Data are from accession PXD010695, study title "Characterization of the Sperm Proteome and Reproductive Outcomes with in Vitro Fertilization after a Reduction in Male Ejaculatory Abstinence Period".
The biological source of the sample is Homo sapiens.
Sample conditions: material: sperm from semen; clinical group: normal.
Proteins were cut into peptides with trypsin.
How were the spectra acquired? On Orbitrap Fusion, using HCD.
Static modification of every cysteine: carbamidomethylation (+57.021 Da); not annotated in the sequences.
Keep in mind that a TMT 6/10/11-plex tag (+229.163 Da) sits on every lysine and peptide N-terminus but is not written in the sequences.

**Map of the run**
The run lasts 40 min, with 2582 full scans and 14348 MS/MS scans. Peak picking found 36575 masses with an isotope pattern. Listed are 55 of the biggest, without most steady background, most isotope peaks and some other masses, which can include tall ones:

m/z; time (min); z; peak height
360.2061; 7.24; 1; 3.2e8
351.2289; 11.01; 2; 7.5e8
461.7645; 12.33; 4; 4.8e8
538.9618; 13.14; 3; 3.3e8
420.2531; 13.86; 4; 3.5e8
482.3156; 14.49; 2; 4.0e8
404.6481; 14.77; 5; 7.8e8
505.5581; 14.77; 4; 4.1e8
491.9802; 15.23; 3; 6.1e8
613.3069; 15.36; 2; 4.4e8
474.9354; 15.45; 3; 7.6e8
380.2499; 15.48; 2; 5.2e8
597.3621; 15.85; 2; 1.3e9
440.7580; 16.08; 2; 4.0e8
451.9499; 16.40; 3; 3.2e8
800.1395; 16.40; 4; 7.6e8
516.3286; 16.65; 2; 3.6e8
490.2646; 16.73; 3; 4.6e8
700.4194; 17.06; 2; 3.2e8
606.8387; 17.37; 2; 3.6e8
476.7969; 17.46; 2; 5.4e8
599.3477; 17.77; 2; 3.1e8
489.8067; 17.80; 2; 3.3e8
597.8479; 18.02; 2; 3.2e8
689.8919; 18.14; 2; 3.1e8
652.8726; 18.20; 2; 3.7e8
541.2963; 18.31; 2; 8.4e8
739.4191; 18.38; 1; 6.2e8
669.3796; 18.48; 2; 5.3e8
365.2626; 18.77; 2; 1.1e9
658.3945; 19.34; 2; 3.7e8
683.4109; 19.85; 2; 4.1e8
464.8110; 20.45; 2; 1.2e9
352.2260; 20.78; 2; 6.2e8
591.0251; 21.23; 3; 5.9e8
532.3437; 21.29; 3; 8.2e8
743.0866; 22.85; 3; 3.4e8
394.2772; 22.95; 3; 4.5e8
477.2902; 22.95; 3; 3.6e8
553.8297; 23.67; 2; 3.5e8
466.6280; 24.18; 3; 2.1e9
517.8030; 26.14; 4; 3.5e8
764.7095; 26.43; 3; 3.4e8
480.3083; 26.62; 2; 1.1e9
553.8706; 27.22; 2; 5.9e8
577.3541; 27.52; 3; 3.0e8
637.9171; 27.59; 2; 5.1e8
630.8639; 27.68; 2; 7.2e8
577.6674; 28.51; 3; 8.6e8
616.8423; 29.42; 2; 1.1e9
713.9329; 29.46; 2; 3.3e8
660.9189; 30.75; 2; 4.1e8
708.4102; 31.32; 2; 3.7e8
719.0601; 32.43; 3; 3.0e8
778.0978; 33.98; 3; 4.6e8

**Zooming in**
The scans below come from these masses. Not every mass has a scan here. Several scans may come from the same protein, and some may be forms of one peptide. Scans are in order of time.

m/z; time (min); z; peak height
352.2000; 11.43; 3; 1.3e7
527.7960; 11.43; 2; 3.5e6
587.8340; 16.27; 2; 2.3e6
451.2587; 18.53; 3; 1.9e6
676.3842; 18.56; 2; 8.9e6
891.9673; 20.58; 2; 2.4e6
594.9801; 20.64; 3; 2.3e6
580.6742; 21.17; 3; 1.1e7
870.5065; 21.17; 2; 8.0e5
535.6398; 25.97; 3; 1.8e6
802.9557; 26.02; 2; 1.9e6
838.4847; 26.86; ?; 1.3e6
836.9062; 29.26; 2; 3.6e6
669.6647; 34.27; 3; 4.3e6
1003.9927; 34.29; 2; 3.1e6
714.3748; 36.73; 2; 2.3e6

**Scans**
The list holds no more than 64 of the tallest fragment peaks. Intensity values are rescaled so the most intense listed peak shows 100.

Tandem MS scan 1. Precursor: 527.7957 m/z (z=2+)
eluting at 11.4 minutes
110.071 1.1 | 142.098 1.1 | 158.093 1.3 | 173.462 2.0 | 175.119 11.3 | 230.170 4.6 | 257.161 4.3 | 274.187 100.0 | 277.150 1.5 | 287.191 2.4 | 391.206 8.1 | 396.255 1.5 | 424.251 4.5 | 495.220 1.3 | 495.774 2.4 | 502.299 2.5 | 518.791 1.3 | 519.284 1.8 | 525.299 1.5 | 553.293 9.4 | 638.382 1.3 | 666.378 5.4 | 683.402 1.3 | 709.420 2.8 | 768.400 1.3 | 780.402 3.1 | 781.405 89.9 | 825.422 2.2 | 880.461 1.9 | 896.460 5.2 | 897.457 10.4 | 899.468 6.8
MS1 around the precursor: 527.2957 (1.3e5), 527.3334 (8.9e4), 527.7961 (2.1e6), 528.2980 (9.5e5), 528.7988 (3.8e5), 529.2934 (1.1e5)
Sequences that fit:
1) GHELDVR - firm
From: Phospholipase A-2-activating protein (PLAA, Q9Y263)
Fragment annotation:
- 175.119: y1
- 274.187: y2
- 502.299: y4
- 768.400: y6
- 287.191: b1
- 424.251: b2
- 553.293: b3
- 666.378: b4
- 781.405: b5
- 391.206: b5^2+
- 158.093: y1-17
- 257.161: y2-17
- 396.255: a2
- 525.299: a3
- 638.382: a4
- 518.791: precursor-18^2+
- 519.284: precursor-17^2+
- 495.220: int(HELD)
- 110.071: imm(H)
- 230.170: intact tag

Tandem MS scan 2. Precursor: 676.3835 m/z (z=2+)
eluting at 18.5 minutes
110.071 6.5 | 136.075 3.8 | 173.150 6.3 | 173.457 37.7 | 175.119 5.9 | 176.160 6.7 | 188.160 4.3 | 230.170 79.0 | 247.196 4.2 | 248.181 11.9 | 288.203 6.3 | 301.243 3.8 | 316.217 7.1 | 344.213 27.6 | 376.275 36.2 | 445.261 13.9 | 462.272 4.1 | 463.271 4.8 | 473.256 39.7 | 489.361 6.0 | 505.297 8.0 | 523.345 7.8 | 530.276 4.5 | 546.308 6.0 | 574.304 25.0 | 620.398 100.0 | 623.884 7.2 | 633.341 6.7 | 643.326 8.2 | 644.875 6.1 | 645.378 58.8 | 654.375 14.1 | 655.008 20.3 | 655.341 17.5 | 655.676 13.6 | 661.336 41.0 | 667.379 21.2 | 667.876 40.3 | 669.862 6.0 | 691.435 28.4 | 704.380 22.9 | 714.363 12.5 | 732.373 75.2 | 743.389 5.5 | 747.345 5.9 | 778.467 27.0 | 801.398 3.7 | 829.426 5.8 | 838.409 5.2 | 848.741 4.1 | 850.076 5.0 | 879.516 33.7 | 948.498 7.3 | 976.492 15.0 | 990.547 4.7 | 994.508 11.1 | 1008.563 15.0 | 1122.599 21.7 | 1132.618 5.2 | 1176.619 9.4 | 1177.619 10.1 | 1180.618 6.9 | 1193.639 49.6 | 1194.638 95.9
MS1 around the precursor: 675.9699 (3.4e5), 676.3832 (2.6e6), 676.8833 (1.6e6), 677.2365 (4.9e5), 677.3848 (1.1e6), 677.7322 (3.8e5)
Sequences that fit:
1) NETSAPFK - firm
From: Bifunctional glutamate/proline--tRNA ligase (EPRS1, P07814)
Fragment annotation:
- 376.275: y1
- 523.345: y2
- 620.398: y3
- 691.435: y4
- 778.467: y5
- 879.516: y6
- 1008.563: y7
- 344.213: b1
- 473.256: b2
- 574.304: b3
- 661.336: b4
- 732.373: b5
- 829.426: b6
- 976.492: b7
- 990.547: y7-18
- 643.326: b4-18
- 714.363: b5-18
- 316.217: a1
- 445.261: a2
- 546.308: a3
- 633.341: a4
- 704.380: a5
- 948.498: a7
- 667.379: precursor-18^2+
- 667.876: precursor-17^2+
- 230.170: intact tag

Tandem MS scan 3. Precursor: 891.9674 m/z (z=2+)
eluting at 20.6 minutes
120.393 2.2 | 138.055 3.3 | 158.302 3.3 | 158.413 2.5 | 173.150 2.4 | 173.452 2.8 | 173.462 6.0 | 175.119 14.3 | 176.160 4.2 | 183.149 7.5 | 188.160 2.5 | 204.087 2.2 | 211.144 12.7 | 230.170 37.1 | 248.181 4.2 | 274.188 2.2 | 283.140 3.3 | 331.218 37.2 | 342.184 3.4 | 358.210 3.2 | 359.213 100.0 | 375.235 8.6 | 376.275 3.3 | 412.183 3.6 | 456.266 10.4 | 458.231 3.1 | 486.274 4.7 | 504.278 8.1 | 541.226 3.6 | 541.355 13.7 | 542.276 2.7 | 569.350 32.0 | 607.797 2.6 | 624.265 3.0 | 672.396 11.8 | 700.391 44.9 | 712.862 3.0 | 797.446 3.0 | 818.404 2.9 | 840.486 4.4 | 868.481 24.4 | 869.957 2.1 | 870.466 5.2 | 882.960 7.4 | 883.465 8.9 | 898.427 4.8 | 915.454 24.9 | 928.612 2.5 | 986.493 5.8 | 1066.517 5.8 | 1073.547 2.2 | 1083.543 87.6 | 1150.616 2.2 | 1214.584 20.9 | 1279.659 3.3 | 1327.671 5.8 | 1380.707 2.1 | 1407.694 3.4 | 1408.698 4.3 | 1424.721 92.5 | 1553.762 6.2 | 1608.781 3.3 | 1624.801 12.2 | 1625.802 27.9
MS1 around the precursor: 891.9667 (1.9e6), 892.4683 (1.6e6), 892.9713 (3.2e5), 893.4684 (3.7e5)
Sequences that fit:
1) EPIMPAPGQEETVR - firm
From: Lipoma-preferred partner (LPP, Q93052)
Fragment annotation:
- 175.119: y1
- 274.188: y2
- 375.235: y3
- 504.278: y4
- 818.404: y7
- 915.454: y8
- 458.231: y8^2+
- 986.493: y9
- 1083.543: y10
- 542.276: y10^2+
- 1214.584: y11
- 607.797: y11^2+
- 1327.671: y12
- 1424.721: y13
- 712.862: y13^2+
- 359.213: b1
- 456.266: b2
- 569.350: b3
- 700.391: b4
- 797.446: b5
- 868.481: b6
- 1150.616: b9
- 1279.659: b10
- 1408.698: b11
- 358.210: y3-17
- 898.427: y8-17
- 1066.517: y10-17
- 1407.694: y13-17
- 331.218: a1
- 541.355: a3
- 672.396: a4
- 840.486: a6
- 1380.707: a11
- 882.960: precursor-18^2+
- 183.149: int(PI-28)
- 211.144: int(PI)
- 283.140: int(PGQ)
- 342.184: int(PIM)
- 412.183: int(PGQE)
- 541.226: int(PGQEE)
- 230.170: intact tag
- 883.465: precursor-18^2+ iso1

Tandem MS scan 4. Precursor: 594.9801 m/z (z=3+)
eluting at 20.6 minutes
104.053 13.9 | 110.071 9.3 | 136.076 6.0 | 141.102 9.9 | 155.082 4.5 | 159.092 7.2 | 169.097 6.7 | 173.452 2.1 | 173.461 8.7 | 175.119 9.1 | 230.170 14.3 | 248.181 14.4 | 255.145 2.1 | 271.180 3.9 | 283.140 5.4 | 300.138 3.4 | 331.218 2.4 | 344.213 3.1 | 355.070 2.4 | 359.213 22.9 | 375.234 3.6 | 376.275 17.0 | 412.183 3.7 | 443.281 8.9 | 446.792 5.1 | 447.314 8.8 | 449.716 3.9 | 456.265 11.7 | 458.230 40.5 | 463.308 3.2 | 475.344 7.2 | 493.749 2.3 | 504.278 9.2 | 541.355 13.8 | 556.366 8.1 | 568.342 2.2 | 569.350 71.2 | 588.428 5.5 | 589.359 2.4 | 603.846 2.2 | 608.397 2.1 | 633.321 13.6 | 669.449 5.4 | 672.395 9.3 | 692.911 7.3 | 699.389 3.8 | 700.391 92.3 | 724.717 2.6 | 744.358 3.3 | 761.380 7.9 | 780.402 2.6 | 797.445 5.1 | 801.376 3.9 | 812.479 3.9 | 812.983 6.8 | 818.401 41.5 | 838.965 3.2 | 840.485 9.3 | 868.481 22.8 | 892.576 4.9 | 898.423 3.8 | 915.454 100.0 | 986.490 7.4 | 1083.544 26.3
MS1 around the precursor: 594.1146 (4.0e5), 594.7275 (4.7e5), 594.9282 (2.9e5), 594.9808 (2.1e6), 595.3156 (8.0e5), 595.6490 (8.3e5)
The same neutral mass as scan 3, at another charge and at about the same time. Shared peaks include that scan's y1, y3, y4, y7, y8, y8^2+, y9 and y10.
Sequences that fit:
1) EPIMPAPGQEETVR - firm
From: Lipoma-preferred partner (LPP, Q93052)
Fragment annotation:
- 175.119: y1
- 375.234: y3
- 504.278: y4
- 633.321: y5
- 761.380: y6
- 818.401: y7
- 915.454: y8
- 458.230: y8^2+
- 986.490: y9
- 493.749: y9^2+
- 1083.544: y10
- 359.213: b1
- 456.265: b2
- 569.350: b3
- 700.391: b4
- 797.445: b5
- 868.481: b6
- 744.358: y6-17
- 801.376: y7-17
- 898.423: y8-17
- 449.716: y8-17^2+
- 331.218: a1
- 541.355: a3
- 672.395: a4
- 840.485: a6
- 141.102: int(PA-28)
- 155.082: int(PG)
- 169.097: int(PA)
- 283.140: int(PGQ)
- 300.138: int(MPA)
- 412.183: int(PGQE)
- 104.053: imm(M)
- 230.170: intact tag

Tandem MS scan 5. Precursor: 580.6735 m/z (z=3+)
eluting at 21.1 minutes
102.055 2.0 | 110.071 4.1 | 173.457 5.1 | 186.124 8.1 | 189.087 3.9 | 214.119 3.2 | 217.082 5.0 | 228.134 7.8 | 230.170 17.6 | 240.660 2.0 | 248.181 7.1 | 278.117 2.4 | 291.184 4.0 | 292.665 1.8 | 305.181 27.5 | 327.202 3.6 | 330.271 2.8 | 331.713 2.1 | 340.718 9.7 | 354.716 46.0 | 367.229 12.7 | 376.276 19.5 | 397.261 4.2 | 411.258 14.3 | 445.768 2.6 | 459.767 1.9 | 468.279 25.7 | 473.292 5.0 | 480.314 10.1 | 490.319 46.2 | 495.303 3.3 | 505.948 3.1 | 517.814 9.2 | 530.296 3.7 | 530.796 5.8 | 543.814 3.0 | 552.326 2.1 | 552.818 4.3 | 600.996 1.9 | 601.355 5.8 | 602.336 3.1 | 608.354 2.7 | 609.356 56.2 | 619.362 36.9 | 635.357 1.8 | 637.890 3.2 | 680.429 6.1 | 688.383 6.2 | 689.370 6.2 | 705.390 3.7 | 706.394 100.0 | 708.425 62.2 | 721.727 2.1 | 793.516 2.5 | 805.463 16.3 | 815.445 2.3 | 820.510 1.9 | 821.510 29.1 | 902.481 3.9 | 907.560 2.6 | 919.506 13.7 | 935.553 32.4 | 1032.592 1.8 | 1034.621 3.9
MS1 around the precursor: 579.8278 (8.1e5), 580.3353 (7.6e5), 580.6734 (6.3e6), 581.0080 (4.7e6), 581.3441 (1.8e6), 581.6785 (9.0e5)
Sequences that fit:
1) HLEVLNVSENK - firm
From: Tubulin-specific chaperone E (TBCE, Q15813)
Fragment annotation:
- 376.276: y1
- 490.319: y2
- 619.362: y3
- 706.394: y4
- 805.463: y5
- 919.506: y6
- 1032.592: y7
- 367.229: b1
- 480.314: b2
- 240.660: b2^2+
- 609.356: b3
- 305.181: b3^2+
- 708.425: b4
- 354.716: b4^2+
- 821.510: b5
- 411.258: b5^2+
- 935.553: b6
- 468.279: b6^2+
- 1034.621: b7
- 517.814: b7^2+
- 473.292: y2-17
- 601.355: y3-18
- 602.336: y3-17
- 688.383: y4-18
- 689.370: y4-17
- 902.481: y6-17
- 459.767: b6-17^2+
- 552.326: b8-18^2+
- 552.818: b8-17^2+
- 680.429: a4
- 793.516: a5
- 907.560: a6
- 186.124: int(NV-28)
- 189.087: int(SE-28)
- 214.119: int(NV)
- 217.082: int(SE)
- 228.134: int(LN)
- 327.202: int(VLN)
- 102.055: imm(E)
- 110.071: imm(H)
- 230.170: intact tag

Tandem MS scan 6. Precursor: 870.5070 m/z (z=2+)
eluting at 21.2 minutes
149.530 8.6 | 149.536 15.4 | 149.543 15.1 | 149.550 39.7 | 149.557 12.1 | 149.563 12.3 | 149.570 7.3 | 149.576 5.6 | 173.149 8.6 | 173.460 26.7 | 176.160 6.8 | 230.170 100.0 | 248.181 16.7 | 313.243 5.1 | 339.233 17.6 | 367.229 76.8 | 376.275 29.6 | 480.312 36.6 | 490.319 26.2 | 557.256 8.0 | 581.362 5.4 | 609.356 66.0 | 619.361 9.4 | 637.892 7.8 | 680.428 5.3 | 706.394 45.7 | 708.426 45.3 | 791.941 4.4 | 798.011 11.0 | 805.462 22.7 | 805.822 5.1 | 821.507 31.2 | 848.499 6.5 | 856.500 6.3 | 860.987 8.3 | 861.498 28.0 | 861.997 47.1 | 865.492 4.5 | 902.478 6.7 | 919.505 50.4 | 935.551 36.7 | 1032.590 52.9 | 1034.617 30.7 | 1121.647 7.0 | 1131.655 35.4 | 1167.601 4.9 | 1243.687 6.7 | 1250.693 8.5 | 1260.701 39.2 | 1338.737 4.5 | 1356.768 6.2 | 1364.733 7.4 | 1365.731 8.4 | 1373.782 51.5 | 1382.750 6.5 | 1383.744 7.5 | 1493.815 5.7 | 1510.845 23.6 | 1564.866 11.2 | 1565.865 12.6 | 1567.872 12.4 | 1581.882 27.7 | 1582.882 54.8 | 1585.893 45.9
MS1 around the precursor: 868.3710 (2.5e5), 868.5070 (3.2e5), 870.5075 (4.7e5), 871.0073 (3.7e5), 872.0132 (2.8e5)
The same neutral mass as scan 5, at another charge and at about the same time. The peaks in common include that scan's b7, y1, y2, y3, y4, y5, y6 and y7.
Sequences that fit:
1) HLEVLNVSENK - firm
From: Tubulin-specific chaperone E (TBCE, Q15813)
Fragment annotation:
- 376.275: y1
- 490.319: y2
- 619.361: y3
- 706.394: y4
- 805.462: y5
- 919.505: y6
- 1032.590: y7
- 1131.655: y8
- 1260.701: y9
- 1373.782: y10
- 367.229: b1
- 480.312: b2
- 609.356: b3
- 708.426: b4
- 821.507: b5
- 935.551: b6
- 1034.617: b7
- 1121.647: b8
- 1250.693: b9
- 1364.733: b10
- 902.478: y6-17
- 1356.768: y10-17
- 339.233: a1
- 581.362: a3
- 680.428: a4
- 861.498: precursor-18^2+
- 861.997: precursor-17^2+
- 230.170: intact tag
- 1365.731: b10 iso1

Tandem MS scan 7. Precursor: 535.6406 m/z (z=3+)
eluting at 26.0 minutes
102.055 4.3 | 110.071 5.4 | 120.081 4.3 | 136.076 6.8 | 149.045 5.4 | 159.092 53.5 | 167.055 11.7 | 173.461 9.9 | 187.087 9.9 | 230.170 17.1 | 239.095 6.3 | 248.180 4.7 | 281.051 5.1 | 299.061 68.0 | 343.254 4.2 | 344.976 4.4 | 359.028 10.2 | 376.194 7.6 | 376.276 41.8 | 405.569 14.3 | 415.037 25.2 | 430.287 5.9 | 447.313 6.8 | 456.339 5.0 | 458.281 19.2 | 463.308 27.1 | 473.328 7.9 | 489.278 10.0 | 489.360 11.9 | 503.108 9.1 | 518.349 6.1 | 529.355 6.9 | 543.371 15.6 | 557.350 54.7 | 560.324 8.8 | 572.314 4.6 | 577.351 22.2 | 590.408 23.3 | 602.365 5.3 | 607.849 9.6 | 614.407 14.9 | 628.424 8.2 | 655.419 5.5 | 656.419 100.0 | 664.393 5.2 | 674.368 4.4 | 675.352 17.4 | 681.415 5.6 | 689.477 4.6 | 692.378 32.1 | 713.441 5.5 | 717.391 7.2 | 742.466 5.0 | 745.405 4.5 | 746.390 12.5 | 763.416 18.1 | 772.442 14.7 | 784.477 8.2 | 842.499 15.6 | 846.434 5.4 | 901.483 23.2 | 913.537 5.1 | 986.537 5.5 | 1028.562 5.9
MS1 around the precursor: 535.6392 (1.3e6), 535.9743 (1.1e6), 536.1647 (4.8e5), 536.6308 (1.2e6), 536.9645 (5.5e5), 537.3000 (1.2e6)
Sequences that fit:
1) VEVVWADNSK - firm
From: (E3-independent) E2 ubiquitin-conjugating enzyme (UBE2O, Q9C0C9)
Fragment annotation:
- 376.276: y1
- 463.308: y2
- 577.351: y3
- 692.378: y4
- 763.416: y5
- 458.281: b2
- 557.350: b3
- 656.419: b4
- 842.499: b5
- 913.537: b6
- 1028.562: b7
- 560.324: y3-17
- 674.368: y4-18
- 675.352: y4-17
- 745.405: y5-18
- 746.390: y5-17
- 430.287: a2
- 529.355: a3
- 628.424: a4
- 102.055: imm(E)
- 159.092: imm(W)
- 230.170: intact tag

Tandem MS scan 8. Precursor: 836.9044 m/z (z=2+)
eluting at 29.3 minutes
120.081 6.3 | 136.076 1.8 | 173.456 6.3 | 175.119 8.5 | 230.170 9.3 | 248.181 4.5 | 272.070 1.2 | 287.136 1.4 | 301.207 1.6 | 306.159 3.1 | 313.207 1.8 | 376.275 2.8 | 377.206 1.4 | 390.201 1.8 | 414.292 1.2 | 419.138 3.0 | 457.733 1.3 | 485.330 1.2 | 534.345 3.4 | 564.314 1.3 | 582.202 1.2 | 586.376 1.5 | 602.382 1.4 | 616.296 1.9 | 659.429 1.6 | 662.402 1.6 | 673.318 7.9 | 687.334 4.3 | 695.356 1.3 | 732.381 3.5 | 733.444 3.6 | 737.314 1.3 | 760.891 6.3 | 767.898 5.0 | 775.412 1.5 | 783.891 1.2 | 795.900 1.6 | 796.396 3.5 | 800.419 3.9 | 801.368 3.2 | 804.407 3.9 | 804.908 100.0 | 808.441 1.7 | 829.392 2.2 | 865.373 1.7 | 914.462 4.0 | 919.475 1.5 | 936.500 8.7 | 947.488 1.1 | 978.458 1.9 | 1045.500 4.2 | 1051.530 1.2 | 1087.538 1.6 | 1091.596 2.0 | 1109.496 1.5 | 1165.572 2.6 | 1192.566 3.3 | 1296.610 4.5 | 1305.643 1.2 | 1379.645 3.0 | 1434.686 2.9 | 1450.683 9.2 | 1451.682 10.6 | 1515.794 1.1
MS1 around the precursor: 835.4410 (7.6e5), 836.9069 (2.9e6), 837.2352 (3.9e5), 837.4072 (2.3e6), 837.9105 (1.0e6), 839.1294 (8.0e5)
Sequences that fit:
1) M[Oxidation]MNDQLMFLER - firm
From: Glutamate carboxypeptidase 2 (FOLH1, Q04609) (or a close relative)
Fragment annotation:
- 175.119: y1
- 564.314: y4
- 695.356: y5
- 808.441: y6
- 936.500: y7
- 1051.530: y8
- 1165.572: y9
- 1296.610: y10
- 377.206: b1
- 737.314: b4
- 865.373: b5
- 978.458: b6
- 1109.496: b7
- 287.136: y2-17
- 919.475: y7-17
- 673.318: b4-64
- 914.462: b6-64
- 1045.500: b7-64
- 1192.566: b8-64
- 804.908: precursor-64^2+
- 120.081: imm(F)
- 230.170: intact tag

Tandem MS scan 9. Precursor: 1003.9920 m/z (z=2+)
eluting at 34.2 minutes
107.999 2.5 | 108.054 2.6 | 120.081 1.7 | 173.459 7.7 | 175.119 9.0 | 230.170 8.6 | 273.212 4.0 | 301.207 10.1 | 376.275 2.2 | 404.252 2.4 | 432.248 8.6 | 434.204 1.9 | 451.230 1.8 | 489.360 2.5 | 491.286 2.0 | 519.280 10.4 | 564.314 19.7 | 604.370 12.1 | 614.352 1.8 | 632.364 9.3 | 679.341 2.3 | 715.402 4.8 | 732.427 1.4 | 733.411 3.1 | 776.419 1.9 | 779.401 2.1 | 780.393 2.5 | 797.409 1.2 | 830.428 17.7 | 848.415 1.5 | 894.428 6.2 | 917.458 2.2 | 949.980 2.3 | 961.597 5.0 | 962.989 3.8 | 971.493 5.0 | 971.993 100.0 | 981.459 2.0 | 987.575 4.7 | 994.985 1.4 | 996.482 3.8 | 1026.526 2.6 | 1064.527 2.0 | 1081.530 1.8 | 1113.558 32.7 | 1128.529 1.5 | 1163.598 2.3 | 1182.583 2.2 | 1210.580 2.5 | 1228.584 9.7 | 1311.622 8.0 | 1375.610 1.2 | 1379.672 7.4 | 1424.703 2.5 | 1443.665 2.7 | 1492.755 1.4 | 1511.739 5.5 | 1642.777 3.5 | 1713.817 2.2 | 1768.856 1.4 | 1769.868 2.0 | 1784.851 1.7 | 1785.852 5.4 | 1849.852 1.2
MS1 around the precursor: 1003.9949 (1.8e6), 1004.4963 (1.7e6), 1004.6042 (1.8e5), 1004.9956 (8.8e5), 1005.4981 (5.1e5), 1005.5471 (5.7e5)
Sequences that fit:
1) AMSIM[Oxidation]N[Deamidated]SFVTDIFER - firm
From: Histone H2B type 1-A (H2BC1, Q96A08)
Fragment annotation:
- 175.119: y1
- 451.230: y3
- 564.314: y4
- 679.341: y5
- 780.393: y6
- 1026.526: y8
- 1113.558: y9
- 1228.584: y10
- 1375.610: y11
- 301.207: b1
- 432.248: b2
- 519.280: b3
- 632.364: b4
- 779.401: b5
- 894.428: b6
- 981.459: b7
- 1128.529: b8
- 1443.665: b11
- 434.204: y3-17
- 1424.703: y12-64
- 1511.739: y13-64
- 1642.777: y14-64
- 614.352: b4-18
- 715.402: b5-64
- 830.428: b6-64
- 917.458: b7-64
- 1064.527: b8-64
- 1163.598: b9-64
- 1210.580: b9-17
- 1311.622: b10-17
- 1379.672: b11-64
- 1492.755: b12-64
- 1768.856: b14-64
- 273.212: a1
- 404.252: a2
- 491.286: a3
- 604.370: a4
- 971.993: precursor-64^2+
- 994.985: precursor-18^2+
- 120.081: imm(F)
- 230.170: intact tag
- 1769.868: b14-64 iso1

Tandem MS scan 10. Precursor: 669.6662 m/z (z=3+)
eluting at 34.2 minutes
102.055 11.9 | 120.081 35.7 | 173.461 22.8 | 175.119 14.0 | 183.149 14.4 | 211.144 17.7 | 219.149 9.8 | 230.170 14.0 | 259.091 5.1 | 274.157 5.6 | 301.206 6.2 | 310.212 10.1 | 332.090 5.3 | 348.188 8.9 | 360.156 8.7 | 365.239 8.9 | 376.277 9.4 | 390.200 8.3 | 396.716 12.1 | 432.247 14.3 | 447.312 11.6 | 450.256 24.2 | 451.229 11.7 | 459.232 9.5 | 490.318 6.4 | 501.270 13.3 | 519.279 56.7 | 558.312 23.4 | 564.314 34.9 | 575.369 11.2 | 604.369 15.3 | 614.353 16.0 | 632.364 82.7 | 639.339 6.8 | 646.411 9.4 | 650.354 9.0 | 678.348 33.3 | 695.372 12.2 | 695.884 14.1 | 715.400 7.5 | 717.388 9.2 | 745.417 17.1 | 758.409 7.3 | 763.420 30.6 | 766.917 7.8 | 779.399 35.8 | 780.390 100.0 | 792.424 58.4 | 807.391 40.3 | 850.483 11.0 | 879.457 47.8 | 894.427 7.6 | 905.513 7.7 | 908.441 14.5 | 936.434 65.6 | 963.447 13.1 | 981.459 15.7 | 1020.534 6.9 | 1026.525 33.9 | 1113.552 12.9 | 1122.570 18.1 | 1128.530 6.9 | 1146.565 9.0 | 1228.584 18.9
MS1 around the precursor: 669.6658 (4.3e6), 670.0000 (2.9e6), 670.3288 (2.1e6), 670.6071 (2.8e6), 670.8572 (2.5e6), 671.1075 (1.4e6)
The same neutral mass as scan 9, at another charge and at about the same time. Recurring here: that scan's b8, y1, y3, y4, y6, y8, y9 and y10.
Sequences that fit:
1) AMSIM[Oxidation]N[Deamidated]SFVTDIFER - firm
From: Histone H2B type 1-A (H2BC1, Q96A08)
Fragment annotation:
- 175.119: y1
- 451.229: y3
- 564.314: y4
- 780.390: y6
- 879.457: y7
- 1026.525: y8
- 1113.552: y9
- 1228.584: y10
- 301.206: b1
- 432.247: b2
- 519.279: b3
- 632.364: b4
- 779.399: b5
- 894.427: b6
- 981.459: b7
- 1128.530: b8
- 501.270: b3-18
- 614.353: b4-18
- 715.400: b5-64
- 963.447: b7-18
- 604.369: a4
- 390.200: int(IFE)
- 102.055: imm(E)
- 120.081: imm(F)
- 230.170: intact tag

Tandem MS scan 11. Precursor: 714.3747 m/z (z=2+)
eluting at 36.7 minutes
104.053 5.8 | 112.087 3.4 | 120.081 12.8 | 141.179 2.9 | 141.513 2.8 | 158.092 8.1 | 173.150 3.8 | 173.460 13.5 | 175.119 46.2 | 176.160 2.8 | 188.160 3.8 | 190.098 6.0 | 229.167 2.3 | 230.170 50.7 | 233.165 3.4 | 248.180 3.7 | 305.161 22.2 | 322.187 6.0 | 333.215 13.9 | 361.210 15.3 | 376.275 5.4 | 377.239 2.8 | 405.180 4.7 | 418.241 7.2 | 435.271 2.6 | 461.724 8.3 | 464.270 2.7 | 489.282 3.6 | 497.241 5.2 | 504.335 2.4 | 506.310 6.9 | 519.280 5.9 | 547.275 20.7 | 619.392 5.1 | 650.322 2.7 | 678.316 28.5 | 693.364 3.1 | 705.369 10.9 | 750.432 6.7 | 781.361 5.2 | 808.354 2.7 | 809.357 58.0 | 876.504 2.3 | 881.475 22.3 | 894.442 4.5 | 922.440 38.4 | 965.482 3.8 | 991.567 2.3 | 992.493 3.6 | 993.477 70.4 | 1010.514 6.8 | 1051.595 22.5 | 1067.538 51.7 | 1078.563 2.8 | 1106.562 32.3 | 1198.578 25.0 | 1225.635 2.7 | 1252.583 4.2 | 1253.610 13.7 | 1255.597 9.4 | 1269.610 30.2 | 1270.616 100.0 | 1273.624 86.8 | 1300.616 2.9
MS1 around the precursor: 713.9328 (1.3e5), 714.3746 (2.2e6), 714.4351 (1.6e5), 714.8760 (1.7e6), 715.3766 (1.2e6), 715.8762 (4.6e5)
Sequences that fit:
1) MGEMMLALFR - firm
From: Atrial natriuretic peptide receptor 3 (NPR3, P17342)
Fragment annotation:
- 175.119: y1
- 322.187: y2
- 435.271: y3
- 506.310: y4
- 619.392: y5
- 750.432: y6
- 881.475: y7
- 1010.514: y8
- 1067.538: y9
- 361.210: b1
- 547.275: b3
- 678.316: b4
- 809.357: b5
- 922.440: b6
- 993.477: b7
- 1106.562: b8
- 158.092: y1-17
- 305.161: y2-17
- 418.241: y3-17
- 489.282: y4-17
- 333.215: a1
- 519.280: a3
- 650.322: a4
- 781.361: a5
- 894.442: a6
- 965.482: a7
- 1078.563: a8
- 705.369: precursor-18^2+
- 104.053: imm(M)
- 112.087: imm(R-17)
- 120.081: imm(F)
- 230.170: intact tag

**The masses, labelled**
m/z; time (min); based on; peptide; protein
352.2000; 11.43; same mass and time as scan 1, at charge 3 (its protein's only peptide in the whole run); GHELDVR; PLAA (rests on one peptide)
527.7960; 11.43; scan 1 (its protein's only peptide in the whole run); GHELDVR; PLAA (rests on one peptide)
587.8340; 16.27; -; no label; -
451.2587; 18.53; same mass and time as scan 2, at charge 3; NETSAPFK; EPRS1
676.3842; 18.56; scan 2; NETSAPFK; EPRS1
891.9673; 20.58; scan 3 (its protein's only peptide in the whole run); EPIMPAPGQEETVR; LPP (rests on one peptide)
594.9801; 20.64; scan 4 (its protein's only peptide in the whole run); EPIMPAPGQEETVR; LPP (rests on one peptide)
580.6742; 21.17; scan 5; HLEVLNVSENK; TBCE
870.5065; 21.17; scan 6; HLEVLNVSENK; TBCE
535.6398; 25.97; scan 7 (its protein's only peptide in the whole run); VEVVWADNSK; UBE2O (rests on one peptide)
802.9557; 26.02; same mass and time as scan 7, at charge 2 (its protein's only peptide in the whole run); VEVVWADNSK; UBE2O (rests on one peptide)
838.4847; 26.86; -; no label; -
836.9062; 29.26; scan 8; M[Oxidation]MNDQLMFLER; FOLH1 (or a close relative)
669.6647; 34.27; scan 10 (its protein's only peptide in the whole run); AMSIM[Oxidation]N[Deamidated]SFVTDIFER; H2BC1 (rests on one peptide)
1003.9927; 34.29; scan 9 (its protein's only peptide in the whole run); AMSIM[Oxidation]N[Deamidated]SFVTDIFER; H2BC1 (rests on one peptide)
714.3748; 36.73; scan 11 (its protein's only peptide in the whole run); MGEMMLALFR; NPR3 (rests on one peptide)